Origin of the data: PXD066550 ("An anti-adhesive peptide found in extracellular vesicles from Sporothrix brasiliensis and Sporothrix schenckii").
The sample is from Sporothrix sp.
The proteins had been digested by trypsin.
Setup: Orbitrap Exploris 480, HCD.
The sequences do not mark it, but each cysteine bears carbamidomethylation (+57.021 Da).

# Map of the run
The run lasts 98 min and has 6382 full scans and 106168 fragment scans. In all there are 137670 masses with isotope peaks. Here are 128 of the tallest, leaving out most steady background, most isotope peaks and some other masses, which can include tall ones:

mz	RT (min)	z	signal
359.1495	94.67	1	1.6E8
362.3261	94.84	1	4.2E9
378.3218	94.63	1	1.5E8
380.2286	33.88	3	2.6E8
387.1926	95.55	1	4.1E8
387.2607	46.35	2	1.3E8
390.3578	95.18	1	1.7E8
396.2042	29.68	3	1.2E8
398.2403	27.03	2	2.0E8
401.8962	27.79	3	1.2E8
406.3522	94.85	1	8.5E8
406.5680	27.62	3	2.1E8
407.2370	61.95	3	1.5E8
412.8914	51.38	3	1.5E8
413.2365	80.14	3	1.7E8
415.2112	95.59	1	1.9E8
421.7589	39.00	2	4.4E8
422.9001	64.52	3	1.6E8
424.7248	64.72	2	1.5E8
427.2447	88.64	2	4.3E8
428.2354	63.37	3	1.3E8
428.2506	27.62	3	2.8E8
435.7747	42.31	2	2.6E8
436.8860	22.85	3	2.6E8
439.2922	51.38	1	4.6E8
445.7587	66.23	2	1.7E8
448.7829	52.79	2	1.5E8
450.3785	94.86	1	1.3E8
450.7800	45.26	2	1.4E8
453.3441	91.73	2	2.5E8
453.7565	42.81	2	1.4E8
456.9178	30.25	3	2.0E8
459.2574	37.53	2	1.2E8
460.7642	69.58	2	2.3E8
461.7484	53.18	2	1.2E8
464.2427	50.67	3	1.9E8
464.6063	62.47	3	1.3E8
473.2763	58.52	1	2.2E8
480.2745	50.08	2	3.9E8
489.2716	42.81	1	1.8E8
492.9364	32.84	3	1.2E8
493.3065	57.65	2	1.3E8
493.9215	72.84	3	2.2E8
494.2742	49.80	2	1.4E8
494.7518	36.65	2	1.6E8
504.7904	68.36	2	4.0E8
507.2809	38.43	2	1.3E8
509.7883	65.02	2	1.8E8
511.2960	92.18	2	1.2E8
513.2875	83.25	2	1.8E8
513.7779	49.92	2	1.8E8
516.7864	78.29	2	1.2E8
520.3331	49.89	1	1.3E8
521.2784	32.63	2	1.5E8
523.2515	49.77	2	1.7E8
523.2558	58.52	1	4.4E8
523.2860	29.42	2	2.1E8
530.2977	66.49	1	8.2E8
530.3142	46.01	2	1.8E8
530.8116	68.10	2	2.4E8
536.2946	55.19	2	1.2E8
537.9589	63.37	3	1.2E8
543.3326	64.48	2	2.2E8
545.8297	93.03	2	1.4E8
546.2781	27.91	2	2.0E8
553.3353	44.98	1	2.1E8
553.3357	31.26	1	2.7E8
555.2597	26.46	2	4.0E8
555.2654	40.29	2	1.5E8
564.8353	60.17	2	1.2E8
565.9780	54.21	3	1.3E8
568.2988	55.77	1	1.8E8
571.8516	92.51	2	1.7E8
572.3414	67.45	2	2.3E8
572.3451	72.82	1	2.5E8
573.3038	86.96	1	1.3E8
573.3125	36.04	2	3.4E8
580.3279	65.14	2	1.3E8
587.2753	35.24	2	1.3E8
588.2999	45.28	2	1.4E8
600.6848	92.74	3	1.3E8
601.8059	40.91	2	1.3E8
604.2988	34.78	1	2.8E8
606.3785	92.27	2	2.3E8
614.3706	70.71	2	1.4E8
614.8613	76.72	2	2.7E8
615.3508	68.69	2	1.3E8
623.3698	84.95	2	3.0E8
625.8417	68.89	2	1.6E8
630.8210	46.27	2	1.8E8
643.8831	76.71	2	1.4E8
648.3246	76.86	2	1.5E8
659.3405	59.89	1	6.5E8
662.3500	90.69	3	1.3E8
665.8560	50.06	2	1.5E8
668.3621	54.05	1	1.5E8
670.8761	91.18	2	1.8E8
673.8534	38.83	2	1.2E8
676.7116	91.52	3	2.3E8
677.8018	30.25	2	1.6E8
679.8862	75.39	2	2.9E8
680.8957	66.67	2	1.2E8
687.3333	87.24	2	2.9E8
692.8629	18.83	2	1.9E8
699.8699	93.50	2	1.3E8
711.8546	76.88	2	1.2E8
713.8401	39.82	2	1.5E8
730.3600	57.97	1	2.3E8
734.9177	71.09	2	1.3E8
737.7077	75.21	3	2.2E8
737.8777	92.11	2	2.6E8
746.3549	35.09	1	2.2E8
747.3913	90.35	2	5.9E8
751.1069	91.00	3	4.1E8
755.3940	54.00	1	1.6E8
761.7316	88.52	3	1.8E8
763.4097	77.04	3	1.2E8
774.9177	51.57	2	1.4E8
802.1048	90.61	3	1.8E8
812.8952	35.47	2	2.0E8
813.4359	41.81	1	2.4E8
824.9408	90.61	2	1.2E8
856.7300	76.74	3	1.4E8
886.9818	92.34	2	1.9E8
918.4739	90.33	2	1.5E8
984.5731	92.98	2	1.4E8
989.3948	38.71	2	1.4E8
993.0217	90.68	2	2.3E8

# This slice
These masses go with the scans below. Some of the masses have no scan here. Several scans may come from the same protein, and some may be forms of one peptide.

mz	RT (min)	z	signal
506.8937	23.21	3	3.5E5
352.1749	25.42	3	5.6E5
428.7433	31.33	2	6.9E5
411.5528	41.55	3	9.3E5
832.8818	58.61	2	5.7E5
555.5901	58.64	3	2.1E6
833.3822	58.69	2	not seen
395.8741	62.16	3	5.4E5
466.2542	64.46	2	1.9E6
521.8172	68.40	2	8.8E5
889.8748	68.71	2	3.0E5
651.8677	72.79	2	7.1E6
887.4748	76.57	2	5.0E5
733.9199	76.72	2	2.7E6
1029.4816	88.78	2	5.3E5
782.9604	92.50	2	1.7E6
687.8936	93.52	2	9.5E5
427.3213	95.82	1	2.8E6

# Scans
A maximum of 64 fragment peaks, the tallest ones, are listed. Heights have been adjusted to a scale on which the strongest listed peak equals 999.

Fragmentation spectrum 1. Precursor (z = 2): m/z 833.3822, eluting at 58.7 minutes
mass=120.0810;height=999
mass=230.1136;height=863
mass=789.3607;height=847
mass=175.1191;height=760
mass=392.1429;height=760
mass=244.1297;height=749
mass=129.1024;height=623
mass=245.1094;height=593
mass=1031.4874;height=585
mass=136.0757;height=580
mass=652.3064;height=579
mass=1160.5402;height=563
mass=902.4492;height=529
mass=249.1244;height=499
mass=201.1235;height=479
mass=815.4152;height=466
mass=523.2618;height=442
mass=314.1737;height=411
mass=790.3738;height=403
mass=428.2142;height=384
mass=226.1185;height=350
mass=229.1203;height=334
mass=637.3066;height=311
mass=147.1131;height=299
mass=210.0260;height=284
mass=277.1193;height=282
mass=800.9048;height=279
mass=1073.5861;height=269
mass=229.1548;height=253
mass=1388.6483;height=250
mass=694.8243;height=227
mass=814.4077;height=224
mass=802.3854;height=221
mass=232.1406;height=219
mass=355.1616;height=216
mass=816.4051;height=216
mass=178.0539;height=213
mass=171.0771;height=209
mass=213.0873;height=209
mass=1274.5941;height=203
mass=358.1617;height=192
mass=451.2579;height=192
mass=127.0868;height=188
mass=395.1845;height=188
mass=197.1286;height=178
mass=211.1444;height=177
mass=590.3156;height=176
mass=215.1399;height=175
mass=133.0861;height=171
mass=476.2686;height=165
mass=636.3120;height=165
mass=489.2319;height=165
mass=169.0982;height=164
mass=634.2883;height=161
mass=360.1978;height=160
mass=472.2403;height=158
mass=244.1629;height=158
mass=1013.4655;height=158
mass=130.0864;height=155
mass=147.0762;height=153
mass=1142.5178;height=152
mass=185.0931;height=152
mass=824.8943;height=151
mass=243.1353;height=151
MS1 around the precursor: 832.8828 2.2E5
Assignments: 175.12: y(1) | 232.14: y(2) | 360.20: y(3) | 523.26: y(4) | 652.31: y(5) | 789.36: y(6) | 395.18: y(6)^2 | 902.45: y(7) | 1031.49: y(8) | 1160.54: y(9) | 637.31: y(10)^2 | 1388.65: y(11) | 694.82: y(11)^2 | 277.12: b(2) | 392.14: b(3) | 1013.47: b(8) | 1142.52: b(9) | 634.29: y(5)-H2O | 249.12: a(2) | 201.12: internal-DL-CO | 215.14: internal-LE-CO | 229.12: internal-DL | 243.14: internal-LE | 358.16: internal-EDL | 120.08: Imm-F | 136.08: Imm-Y
ID: FEDLEELHEYQGR selected as M+1, 0.99

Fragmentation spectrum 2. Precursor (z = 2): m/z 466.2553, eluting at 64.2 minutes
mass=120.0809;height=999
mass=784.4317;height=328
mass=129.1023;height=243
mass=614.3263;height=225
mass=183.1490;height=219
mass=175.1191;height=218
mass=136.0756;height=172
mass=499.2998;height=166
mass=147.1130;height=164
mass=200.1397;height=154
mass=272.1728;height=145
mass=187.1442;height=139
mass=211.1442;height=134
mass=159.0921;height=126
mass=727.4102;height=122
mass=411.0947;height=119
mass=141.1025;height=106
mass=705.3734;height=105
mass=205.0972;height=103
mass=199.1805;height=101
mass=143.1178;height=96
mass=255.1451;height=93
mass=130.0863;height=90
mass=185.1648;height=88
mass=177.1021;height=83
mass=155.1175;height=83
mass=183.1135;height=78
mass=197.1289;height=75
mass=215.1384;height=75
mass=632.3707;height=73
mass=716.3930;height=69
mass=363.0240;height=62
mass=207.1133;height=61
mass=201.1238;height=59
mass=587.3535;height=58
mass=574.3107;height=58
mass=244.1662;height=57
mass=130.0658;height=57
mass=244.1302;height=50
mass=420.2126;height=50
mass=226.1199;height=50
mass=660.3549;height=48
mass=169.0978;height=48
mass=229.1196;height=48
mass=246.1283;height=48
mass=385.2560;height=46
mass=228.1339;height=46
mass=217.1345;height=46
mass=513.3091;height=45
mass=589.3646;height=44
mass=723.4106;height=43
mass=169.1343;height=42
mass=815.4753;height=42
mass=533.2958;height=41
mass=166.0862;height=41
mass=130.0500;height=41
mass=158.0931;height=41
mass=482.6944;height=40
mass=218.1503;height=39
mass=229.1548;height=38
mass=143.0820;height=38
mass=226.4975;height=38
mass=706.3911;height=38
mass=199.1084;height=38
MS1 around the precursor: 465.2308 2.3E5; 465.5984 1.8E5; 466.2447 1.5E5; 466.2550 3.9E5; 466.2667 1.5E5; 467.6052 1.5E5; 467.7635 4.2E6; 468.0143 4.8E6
Assignments: 175.12: y(1) | 272.17: y(2) | 385.26: y(3) | 499.30: y(4) | 614.33: y(5) | 727.41: y(6) | 784.43: y(7) | 205.10: b(2) | 158.09: y(1)-NH3 | 255.15: y(2)-NH3 | 177.10: a(2) | 120.08: Imm-F
ID: FGLDNLPR, 0.99

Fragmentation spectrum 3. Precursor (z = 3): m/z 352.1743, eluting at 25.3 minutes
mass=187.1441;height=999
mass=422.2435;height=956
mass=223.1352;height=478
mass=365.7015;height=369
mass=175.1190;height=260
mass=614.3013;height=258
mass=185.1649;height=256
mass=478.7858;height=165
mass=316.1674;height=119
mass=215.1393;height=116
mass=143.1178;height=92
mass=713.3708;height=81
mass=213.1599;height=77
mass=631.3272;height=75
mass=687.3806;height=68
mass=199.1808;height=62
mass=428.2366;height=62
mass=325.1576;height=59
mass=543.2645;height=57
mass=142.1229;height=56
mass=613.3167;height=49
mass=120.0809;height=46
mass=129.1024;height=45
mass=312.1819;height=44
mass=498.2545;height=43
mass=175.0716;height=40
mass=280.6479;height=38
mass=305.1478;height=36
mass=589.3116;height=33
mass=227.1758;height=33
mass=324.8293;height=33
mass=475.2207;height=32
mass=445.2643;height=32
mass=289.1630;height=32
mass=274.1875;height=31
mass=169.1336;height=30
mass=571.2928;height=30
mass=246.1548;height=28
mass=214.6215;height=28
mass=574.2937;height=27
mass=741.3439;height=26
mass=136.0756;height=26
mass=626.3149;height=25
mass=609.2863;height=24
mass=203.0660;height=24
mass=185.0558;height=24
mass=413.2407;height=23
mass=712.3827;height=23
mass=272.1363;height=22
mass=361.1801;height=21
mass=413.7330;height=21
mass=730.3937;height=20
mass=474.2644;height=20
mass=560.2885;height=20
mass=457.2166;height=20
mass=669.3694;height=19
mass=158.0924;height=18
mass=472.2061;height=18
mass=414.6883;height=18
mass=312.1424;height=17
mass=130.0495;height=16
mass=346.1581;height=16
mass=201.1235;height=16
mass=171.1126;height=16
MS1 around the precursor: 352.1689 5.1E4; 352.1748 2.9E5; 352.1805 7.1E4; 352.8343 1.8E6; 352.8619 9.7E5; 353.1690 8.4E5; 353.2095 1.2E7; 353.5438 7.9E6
Assignments: 175.12: y(1) | 312.18: y(2) | 272.14: b(2) | 428.24: b(3) | 214.62: b(3)^2 | 543.26: b(4) | 614.30: b(5) | 158.09: y(1)-NH3
ID: RDRDAEHR, 0.90

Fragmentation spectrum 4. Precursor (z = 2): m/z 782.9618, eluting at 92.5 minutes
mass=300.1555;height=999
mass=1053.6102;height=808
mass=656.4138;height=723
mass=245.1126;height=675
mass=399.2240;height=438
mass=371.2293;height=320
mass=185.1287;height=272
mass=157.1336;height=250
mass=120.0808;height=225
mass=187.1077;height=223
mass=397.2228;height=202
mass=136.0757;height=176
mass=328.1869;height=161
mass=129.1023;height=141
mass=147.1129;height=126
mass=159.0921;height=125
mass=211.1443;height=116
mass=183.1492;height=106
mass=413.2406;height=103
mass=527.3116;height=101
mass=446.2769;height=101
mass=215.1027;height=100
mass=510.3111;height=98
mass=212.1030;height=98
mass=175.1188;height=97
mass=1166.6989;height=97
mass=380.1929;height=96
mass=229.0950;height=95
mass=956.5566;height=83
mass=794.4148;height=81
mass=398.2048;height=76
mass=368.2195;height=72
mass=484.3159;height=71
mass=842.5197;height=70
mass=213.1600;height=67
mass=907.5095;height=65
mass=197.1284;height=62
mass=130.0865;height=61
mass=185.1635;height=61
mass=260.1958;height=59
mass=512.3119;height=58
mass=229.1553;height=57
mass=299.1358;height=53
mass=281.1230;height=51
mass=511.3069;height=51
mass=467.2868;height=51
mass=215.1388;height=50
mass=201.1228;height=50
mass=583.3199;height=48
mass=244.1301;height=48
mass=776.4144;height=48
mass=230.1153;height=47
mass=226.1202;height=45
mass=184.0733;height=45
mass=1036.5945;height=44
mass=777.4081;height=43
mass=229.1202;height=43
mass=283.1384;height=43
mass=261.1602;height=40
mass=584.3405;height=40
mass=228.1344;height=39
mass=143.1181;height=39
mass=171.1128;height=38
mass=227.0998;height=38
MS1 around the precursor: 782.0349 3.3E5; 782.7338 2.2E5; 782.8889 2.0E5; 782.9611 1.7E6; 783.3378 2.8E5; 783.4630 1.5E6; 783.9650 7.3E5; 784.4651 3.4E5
Assignments: 147.11: y(1) | 260.20: y(2) | 446.28: y(3) | 656.41: y(5) | 842.52: y(7) | 956.56: y(8) | 1053.61: y(9) | 527.31: y(9)^2 | 1166.70: y(10) | 185.13: b(2) | 300.16: b(3) | 399.22: b(4) | 512.31: b(5) | 129.10: y(1)-H2O | 130.09: y(1)-NH3 | 157.13: a(2) | 371.23: a(4) | 484.32: a(5) | 183.15: internal-LP-CO | 185.16: internal-VL-CO | 187.11: internal-SV | 197.13: internal-VP | 201.12: internal-LD-CO | 211.14: internal-LP | 212.10: internal-PN | 213.16: internal-VL | 215.10: internal-DV | 229.12: internal-LD | 281.12: internal-PNS-H2O | 299.14: internal-PNS | 328.19: internal-LDV | 397.22: internal-PLW | 398.20: internal-PNSV | 510.31: internal-PLWI | 159.09: Imm-W
ID: ALDVLPNSVPLWIK, 0.99

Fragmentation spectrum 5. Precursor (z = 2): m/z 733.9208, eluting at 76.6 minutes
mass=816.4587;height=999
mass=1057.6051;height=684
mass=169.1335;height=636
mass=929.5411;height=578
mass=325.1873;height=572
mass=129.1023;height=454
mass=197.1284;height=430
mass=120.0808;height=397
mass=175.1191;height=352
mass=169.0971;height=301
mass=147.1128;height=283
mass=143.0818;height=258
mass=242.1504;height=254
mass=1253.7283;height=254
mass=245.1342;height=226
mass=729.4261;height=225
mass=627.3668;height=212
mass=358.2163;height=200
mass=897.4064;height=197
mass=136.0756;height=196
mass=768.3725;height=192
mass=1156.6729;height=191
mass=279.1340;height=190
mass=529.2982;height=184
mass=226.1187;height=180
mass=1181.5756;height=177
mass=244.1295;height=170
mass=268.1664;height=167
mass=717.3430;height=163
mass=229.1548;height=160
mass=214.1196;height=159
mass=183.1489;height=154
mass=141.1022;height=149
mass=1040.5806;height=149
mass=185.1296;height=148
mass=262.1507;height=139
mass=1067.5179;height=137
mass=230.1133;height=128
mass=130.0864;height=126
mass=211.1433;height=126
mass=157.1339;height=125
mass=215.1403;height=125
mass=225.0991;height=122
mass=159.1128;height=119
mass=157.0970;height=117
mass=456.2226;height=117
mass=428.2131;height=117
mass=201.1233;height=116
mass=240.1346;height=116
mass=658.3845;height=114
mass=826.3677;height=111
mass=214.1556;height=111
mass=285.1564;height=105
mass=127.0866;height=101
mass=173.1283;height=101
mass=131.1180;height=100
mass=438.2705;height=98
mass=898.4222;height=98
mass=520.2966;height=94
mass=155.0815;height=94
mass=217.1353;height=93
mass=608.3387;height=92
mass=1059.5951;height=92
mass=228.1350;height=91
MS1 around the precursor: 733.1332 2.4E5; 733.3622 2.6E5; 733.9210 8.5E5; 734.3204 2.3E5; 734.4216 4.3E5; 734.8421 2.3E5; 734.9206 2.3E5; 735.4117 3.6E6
Assignments: 175.12: y(1) | 658.38: y(5) | 729.43: y(6) | 816.46: y(7) | 929.54: y(8) | 1057.61: y(9) | 529.30: y(9)^2 | 1156.67: y(10) | 1253.73: y(11) | 627.37: y(11)^2 | 143.08: b(2) | 214.12: b(3) | 1040.58: y(9)-NH3 | 520.30: b(6)-H2O | 240.13: internal-AAP | 268.17: internal-APV | 325.19: internal-PVQ | 438.27: internal-PVQI
ID: AAAPVQISAEQLLR, 0.99

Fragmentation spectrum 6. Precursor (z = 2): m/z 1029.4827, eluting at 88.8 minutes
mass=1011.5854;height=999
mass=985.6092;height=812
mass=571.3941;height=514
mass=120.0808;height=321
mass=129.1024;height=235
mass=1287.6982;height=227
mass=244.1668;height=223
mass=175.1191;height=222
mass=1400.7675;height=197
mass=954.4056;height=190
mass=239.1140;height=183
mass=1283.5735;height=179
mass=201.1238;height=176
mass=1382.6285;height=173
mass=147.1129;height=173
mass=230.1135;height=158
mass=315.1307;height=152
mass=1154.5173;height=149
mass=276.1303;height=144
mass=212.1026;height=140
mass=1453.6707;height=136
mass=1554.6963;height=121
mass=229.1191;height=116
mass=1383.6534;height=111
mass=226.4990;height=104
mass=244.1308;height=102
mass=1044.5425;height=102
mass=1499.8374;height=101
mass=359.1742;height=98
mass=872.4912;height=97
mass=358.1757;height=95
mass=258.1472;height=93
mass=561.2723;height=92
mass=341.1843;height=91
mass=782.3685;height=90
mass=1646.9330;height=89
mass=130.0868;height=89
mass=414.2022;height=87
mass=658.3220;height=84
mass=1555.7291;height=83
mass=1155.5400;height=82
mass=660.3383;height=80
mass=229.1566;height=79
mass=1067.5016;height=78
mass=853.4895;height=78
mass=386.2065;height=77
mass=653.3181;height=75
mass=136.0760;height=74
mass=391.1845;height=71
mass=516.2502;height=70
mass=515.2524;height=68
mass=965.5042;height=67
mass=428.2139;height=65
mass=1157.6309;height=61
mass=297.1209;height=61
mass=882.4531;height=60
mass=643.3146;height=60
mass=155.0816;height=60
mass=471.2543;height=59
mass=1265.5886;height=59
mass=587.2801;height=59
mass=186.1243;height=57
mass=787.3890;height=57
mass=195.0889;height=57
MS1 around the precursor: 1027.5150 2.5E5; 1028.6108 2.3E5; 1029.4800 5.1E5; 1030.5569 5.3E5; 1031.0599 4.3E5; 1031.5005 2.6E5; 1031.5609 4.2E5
Assignments: 147.11: y(1) | 391.18: y(3) | 653.32: y(5) | 782.37: y(6) | 954.41: y(8) | 1067.50: y(9) | 1154.52: y(10) | 1283.57: y(11) | 1382.63: y(12) | 1453.67: y(13) | 1554.70: y(14) | 229.12: b(2) | 129.10: y(1)-H2O | 130.09: y(1)-NH3 | 258.15: y(2)-H2O | 358.18: b(3)-H2O | 587.28: b(5)-H2O | 658.32: b(6)-H2O | 201.12: a(2) | 120.08: Imm-F | 136.08: Imm-Y
ID: EVFQTAVESLGDEYVDEK, 0.99

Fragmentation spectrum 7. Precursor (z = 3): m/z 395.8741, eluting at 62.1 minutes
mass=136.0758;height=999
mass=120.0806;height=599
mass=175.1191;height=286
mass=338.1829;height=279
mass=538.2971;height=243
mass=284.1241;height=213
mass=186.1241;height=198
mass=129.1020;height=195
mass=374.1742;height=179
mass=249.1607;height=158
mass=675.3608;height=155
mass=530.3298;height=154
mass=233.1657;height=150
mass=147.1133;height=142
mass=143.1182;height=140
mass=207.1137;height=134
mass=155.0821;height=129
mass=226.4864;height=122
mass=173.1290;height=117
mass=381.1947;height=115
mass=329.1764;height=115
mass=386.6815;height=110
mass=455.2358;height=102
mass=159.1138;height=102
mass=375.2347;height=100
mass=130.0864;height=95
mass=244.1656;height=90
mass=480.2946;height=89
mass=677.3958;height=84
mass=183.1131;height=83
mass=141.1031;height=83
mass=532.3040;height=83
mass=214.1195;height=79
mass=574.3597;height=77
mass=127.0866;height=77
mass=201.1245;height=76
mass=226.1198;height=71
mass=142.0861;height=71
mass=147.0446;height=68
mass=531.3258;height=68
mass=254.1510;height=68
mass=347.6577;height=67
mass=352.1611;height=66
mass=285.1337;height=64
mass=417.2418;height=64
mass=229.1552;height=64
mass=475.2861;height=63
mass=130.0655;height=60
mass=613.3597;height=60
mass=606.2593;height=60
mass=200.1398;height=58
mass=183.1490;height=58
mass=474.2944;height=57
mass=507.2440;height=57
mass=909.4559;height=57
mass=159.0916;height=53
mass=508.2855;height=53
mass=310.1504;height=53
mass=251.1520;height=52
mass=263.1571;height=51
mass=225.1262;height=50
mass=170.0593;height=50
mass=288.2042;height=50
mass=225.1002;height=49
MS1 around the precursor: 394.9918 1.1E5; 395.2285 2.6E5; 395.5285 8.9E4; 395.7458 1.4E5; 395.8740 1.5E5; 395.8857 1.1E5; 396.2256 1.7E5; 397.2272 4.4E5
Assignments: 175.12: y(1) | 288.20: y(2) | 538.30: y(4) | 675.36: y(5) | 338.18: y(5)^2 | 909.46: y(7) | 455.24: y(7)^2 | 329.18: y(5)-H2O^2 | 249.16: a(2) | 120.08: Imm-F | 136.08: Imm-Y
ID: YLSFHSYLR, 0.98

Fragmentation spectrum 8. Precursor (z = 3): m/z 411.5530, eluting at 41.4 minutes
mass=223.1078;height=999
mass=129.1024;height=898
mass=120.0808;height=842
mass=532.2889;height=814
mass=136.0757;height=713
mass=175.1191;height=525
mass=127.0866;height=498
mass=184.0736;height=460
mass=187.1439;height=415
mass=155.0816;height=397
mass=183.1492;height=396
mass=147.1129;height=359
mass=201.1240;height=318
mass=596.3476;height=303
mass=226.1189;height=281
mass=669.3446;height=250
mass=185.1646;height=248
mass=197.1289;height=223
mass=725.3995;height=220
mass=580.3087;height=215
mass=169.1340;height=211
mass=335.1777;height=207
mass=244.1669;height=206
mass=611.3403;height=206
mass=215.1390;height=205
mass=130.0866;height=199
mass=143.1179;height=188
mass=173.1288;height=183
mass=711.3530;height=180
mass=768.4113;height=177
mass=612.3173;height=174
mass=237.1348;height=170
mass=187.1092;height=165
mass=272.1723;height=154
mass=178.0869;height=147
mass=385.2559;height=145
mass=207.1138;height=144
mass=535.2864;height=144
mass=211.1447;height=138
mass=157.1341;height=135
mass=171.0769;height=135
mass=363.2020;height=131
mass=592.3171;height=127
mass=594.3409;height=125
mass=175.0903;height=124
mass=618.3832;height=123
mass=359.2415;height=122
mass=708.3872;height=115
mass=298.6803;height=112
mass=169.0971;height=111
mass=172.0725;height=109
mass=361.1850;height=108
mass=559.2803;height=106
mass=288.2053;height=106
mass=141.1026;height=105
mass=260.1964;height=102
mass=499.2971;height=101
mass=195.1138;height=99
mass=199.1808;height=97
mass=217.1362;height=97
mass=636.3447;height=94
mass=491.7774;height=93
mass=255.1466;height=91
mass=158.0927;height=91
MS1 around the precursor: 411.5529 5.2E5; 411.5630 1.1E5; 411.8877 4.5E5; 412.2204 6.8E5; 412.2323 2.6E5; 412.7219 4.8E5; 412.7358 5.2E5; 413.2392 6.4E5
Assignments: 175.12: y(1) | 272.17: y(2) | 532.29: y(4) | 669.34: y(5) | 335.18: y(5)^2 | 768.41: y(6) | 491.78: y(8)^2 | 158.09: y(1)-NH3 | 255.15: y(2)-NH3 | 223.11: a(2) | 136.08: Imm-Y
ID: SYTIVHPYPR, 0.99

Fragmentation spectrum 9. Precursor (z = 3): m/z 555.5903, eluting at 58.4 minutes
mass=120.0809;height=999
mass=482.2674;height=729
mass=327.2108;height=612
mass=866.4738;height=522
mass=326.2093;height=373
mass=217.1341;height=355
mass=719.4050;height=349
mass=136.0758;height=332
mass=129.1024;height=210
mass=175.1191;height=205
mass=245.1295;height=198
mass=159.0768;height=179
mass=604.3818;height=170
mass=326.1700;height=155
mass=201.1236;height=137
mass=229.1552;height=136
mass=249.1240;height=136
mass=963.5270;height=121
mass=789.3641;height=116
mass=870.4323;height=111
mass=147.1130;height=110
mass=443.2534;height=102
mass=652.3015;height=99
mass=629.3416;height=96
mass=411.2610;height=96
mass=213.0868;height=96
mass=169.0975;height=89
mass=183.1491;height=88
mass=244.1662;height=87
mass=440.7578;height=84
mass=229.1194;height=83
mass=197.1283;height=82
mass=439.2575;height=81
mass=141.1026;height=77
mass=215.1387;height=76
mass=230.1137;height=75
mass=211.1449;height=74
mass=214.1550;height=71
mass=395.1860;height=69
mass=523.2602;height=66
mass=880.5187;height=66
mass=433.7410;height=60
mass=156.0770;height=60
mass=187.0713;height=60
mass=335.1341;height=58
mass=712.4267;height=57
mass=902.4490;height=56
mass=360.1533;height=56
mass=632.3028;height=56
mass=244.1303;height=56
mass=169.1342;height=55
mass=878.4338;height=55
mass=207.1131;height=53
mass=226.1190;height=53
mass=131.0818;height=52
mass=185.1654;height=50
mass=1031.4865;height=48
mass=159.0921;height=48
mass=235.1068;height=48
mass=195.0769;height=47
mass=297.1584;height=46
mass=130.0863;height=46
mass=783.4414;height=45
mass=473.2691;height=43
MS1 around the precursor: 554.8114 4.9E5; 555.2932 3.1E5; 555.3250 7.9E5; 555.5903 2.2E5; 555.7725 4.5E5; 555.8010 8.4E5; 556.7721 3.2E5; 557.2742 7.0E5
Assignments: 175.12: y(1) | 523.26: y(4) | 652.30: y(5) | 789.36: y(6) | 395.19: y(6)^2 | 902.45: y(7) | 1031.49: y(8) | 249.12: a(2) | 120.08: Imm-F | 136.08: Imm-Y
ID: FEDLEELHEYQGR, 0.99

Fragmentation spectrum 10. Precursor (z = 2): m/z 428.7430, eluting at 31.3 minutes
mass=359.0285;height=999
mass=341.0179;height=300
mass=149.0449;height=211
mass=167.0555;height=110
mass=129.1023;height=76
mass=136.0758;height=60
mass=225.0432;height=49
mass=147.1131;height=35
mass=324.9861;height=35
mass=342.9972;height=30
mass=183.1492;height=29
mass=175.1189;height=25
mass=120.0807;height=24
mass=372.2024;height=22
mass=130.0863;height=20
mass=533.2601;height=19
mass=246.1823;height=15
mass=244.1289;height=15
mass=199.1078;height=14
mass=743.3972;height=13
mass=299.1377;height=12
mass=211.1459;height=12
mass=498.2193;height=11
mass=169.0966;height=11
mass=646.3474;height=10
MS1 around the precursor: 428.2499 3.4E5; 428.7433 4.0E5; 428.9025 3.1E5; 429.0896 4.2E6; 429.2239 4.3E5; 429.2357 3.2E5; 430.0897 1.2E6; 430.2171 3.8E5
Assignments: 147.11: y(1) | 646.35: y(6) | 743.40: y(7) | 372.20: y(7)^2 | 211.15: b(2) | 129.10: y(1)-H2O | 130.09: y(1)-NH3 | 183.15: a(2)
ID: LPSTVDPK, 0.55

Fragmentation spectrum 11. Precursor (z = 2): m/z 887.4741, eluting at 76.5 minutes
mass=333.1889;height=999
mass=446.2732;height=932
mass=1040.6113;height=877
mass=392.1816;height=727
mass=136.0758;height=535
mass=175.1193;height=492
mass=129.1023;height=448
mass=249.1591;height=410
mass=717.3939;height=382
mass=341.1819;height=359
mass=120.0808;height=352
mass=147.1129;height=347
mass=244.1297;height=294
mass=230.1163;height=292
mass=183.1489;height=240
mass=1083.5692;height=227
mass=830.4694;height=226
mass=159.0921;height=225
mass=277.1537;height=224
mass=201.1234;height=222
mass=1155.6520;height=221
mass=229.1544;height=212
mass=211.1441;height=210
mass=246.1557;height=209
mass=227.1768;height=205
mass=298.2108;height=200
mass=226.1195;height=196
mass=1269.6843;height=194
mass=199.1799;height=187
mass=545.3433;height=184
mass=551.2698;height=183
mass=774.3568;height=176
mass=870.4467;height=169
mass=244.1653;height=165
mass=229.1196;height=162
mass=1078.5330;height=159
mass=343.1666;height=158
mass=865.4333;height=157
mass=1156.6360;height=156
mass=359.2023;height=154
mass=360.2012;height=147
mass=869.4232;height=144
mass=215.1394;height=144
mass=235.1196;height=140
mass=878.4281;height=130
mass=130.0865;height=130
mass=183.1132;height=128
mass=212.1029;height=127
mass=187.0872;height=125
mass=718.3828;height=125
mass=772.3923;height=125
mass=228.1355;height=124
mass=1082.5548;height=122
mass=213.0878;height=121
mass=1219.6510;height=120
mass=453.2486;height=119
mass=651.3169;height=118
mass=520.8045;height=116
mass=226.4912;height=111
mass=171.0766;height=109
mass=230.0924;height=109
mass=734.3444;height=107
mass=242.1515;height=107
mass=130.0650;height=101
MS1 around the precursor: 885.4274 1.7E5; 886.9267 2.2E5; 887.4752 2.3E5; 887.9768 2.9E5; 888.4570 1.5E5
Assignments: 147.11: y(1) | 717.39: y(6) | 830.47: y(7) | 1040.61: y(9) | 520.80: y(9)^2 | 1155.65: y(10) | 1269.68: y(11) | 277.15: b(2) | 392.18: b(3) | 734.34: b(6) | 129.10: y(1)-H2O | 130.09: y(1)-NH3 | 229.15: y(2)-NH3 | 249.16: a(2) | 136.08: Imm-Y
ID: LYDLNDPLINQTQVK, 0.99

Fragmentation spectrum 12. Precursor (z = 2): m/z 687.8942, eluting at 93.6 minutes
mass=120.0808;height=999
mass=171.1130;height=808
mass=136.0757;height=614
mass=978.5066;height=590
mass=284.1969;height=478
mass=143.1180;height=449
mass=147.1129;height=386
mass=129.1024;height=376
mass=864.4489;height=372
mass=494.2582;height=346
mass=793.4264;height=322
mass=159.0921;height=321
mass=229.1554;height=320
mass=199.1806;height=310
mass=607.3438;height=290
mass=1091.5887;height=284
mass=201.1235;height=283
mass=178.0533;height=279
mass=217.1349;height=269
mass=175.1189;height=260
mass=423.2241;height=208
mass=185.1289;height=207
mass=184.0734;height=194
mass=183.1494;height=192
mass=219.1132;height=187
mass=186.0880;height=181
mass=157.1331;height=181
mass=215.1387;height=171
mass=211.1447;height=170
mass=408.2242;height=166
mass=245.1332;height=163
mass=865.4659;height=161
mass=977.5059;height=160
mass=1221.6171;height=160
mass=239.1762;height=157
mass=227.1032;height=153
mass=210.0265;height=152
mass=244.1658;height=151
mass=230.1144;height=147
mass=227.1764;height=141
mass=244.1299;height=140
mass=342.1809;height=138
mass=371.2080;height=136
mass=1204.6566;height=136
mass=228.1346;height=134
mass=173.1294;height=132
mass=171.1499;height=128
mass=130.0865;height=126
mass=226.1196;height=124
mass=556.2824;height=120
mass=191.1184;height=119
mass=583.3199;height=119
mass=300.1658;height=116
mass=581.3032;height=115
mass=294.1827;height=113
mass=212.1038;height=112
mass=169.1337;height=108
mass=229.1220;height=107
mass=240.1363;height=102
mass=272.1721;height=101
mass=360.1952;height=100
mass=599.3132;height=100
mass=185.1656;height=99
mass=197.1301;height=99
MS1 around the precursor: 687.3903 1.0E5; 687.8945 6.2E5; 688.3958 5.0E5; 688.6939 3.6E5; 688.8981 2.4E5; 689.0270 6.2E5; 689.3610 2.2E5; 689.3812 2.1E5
Assignments: 147.11: y(1) | 423.22: y(3) | 494.26: y(4) | 607.34: y(5) | 793.43: y(6) | 978.51: y(8) | 1091.59: y(9) | 171.11: b(2) | 284.20: b(3) | 129.10: y(1)-H2O | 130.09: y(1)-NH3 | 143.12: a(2) | 157.13: internal-AL-CO | 185.13: internal-AL | 186.09: internal-NA | 191.12: internal-AF-CO | 199.18: internal-LL-CO | 219.11: internal-AF | 227.18: internal-LL | 228.13: internal-LN | 371.21: internal-AWL | 120.08: Imm-F | 159.09: Imm-W
ID: VALLNAWLAFEK, 0.99

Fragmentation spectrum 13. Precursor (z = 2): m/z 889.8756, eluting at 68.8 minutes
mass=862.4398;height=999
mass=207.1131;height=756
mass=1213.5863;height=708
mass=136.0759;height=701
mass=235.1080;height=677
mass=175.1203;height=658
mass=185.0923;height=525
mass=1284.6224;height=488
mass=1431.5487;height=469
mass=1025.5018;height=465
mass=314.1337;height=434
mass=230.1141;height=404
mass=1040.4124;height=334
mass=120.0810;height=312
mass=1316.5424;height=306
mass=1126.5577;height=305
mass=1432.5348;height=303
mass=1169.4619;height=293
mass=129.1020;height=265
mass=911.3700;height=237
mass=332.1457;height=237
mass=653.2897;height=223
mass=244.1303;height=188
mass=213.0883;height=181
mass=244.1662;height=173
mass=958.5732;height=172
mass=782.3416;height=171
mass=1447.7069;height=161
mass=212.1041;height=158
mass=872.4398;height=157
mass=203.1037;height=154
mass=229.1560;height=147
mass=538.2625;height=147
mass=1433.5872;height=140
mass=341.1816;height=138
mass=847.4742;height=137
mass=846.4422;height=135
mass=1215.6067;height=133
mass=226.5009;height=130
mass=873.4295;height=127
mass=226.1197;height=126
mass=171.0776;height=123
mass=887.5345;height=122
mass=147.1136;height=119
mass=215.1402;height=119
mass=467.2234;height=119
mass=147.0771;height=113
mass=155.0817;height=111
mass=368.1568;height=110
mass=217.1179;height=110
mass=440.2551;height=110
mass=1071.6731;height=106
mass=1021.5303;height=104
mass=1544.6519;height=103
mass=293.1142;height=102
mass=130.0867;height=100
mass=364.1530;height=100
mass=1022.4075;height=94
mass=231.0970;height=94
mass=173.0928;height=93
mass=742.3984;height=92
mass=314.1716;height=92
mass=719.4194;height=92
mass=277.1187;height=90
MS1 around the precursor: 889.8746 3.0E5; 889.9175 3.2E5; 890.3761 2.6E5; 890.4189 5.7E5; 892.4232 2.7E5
Assignments: 175.12: y(1) | 467.22: y(3) | 653.29: y(5) | 782.34: y(6) | 911.37: y(7) | 1040.41: y(8) | 1169.46: y(9) | 1316.54: y(10) | 1431.55: y(11) | 1544.65: y(12) | 235.11: b(2) | 1022.41: y(8)-H2O | 207.11: a(2) | 120.08: Imm-F | 136.08: Imm-Y
ID: AYIDFEEEEGEYER, 0.99

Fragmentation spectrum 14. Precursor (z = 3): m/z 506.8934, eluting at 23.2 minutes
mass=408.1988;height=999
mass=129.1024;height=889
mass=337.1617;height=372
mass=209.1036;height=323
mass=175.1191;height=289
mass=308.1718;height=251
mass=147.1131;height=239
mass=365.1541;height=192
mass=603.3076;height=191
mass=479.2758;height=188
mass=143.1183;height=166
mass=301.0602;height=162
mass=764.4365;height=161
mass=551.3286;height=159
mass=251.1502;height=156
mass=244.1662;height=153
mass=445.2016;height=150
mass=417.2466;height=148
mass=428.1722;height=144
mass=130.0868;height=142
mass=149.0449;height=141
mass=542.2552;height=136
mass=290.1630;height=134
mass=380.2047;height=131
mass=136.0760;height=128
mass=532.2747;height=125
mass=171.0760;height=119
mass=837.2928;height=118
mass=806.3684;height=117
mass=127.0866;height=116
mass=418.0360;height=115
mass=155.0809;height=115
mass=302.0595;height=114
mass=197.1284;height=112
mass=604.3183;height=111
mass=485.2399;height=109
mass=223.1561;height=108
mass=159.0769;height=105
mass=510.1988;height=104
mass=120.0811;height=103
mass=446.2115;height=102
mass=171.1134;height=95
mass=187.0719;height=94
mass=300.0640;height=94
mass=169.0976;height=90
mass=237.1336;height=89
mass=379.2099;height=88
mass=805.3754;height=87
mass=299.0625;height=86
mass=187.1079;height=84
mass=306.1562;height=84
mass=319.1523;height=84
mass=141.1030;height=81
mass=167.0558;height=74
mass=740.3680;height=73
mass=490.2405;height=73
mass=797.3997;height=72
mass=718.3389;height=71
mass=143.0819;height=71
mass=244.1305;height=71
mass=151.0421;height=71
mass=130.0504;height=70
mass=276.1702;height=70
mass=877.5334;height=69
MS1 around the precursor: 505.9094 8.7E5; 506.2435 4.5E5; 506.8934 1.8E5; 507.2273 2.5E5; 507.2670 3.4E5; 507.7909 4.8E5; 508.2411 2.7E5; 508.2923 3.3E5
Assignments: 147.11: y(1) | 551.33: y(5) | 276.17: y(5)^2 | 797.40: y(7) | 510.20: b(5) | 837.29: b(8) | 129.10: y(1)-H2O | 130.09: y(1)-NH3
ID: HDAEGPDDMPAHVK, 0.90
Further peaks fit a co-eluting peptide: KSDNPPASDADLER (3+), giving 175.12: y(1) | 417.25: y(3) | 445.20: b(4) | 532.27: y(4) | 542.26: b(5) | 603.31: y(5) | 718.34: y(6) | 805.38: y(7)

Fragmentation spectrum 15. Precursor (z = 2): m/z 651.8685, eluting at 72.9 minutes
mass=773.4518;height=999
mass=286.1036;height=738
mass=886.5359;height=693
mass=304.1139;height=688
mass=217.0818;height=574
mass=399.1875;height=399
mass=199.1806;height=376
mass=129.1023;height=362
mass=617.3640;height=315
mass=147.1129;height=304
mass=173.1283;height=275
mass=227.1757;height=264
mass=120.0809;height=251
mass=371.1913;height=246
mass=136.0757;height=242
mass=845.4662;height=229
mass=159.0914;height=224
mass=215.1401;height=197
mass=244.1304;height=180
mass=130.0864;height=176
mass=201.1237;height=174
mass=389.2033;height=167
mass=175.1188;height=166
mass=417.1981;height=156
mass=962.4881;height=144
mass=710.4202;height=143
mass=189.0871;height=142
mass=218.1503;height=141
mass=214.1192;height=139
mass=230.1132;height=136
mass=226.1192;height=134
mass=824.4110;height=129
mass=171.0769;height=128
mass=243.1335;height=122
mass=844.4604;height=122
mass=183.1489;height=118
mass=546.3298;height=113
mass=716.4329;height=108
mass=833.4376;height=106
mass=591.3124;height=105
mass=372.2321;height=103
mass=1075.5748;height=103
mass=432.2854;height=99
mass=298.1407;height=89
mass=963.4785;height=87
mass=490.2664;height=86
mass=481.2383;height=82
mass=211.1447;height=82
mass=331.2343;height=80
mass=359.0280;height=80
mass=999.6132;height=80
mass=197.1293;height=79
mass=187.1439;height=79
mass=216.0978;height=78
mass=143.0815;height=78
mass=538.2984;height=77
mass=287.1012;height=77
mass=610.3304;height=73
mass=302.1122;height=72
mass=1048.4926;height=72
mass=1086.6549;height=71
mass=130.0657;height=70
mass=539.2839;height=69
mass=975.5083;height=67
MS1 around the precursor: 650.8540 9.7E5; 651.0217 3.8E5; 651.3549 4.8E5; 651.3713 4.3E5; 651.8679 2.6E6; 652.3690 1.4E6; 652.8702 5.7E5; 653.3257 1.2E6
Assignments: 147.11: y(1) | 490.27: y(5) | 591.31: y(6) | 833.44: y(8) | 962.49: y(9) | 1075.57: y(10) | 227.18: b(2) | 129.10: y(1)-H2O | 130.09: y(1)-NH3 | 199.18: a(2)
ID: LLIEELTSAQGK selected as M+1, 0.80

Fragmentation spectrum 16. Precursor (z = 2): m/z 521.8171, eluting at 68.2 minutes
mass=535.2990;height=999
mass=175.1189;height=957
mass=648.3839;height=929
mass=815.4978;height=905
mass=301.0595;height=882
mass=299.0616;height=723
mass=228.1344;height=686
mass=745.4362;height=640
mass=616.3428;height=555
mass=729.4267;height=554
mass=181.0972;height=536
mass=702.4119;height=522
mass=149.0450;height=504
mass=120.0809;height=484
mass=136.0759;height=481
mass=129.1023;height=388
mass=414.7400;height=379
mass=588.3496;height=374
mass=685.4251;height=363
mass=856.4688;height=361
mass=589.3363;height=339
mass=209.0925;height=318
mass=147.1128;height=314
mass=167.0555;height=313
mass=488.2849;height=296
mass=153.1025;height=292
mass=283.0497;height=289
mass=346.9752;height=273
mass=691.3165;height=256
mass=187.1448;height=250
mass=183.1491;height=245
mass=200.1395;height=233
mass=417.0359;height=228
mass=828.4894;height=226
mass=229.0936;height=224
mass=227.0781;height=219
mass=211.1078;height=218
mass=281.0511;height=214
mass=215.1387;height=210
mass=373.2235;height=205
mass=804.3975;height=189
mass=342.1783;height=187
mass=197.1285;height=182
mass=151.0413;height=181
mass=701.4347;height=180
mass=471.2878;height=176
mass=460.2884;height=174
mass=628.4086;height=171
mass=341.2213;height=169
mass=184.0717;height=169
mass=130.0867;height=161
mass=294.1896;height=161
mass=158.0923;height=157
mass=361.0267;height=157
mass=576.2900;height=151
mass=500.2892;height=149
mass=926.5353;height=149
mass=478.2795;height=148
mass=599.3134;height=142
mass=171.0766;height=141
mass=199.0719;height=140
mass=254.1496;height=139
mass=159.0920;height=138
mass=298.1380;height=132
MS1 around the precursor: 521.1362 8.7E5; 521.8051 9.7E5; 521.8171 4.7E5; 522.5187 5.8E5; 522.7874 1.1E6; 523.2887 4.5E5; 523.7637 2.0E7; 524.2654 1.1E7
Assignments: 175.12: y(1) | 460.29: y(4) | 589.34: y(5) | 702.41: y(6) | 815.50: y(7) | 228.13: b(2) | 341.22: b(3) | 158.09: y(1)-NH3 | 926.54: y(8)-NH3 | 211.11: b(2)-NH3 | 200.14: a(2)
ID: VQLLELATR, 0.99

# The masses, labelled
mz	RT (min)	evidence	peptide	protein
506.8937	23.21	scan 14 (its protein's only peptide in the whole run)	HDAEGPDDMPAHVK	RalA-binding protein 1 (A0ABP0C6W9) (rests on one peptide)
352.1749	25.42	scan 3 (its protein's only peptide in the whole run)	RDRDAEHR	NIMA interactive protein (A0ABP0BQH8) (rests on one peptide)
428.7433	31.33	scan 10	LPSTVDPK (uncertain)	a variant or close relative of NPL4, if the peptide is right
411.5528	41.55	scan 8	SYTIVHPYPR	CLF1
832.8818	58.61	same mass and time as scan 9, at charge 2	FEDLEELHEYQGR	a variant or close relative of CLF1
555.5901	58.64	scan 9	FEDLEELHEYQGR	a variant or close relative of CLF1
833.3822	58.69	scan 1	FEDLEELHEYQGR selected as M+1	a variant or close relative of CLF1
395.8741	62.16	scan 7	YLSFHSYLR	NPL4
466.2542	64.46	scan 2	FGLDNLPR	CLF1
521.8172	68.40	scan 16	VQLLELATR	Importin N-terminal domain-containing protein (A0ABP0D842)
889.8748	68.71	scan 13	AYIDFEEEEGEYER	CLF1
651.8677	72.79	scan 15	LLIEELTSAQGK selected as M+1 (uncertain)	Importin N-terminal domain-containing protein (A0ABP0D842), if the peptide is right
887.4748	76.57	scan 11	LYDLNDPLINQTQVK	Importin N-terminal domain-containing protein (A0ABP0D842)
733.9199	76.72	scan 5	AAAPVQISAEQLLR	CLF1
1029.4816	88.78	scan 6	EVFQTAVESLGDEYVDEK	CLF1
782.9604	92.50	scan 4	ALDVLPNSVPLWIK	a variant or close relative of CLF1
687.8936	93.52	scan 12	VALLNAWLAFEK	CLF1
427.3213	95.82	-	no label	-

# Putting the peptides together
- Scans 1, 2, 4, 5, 6, 8, 9, 12 and 13: 8 peptides of NineTeen Complex (NTC) component (CLF1, A0ABP0BA78, Sporothrix eucalyptigena) or of its close relatives.
- Scans 11 and 16: 2 peptides of Importin N-terminal domain-containing protein (SEPCBS119000_000776, A0ABP0D842, Sporothrix epigloea). These scans cover residues 102-110 and 890-904 of its 1092 residues. Scan 15 may belong here too.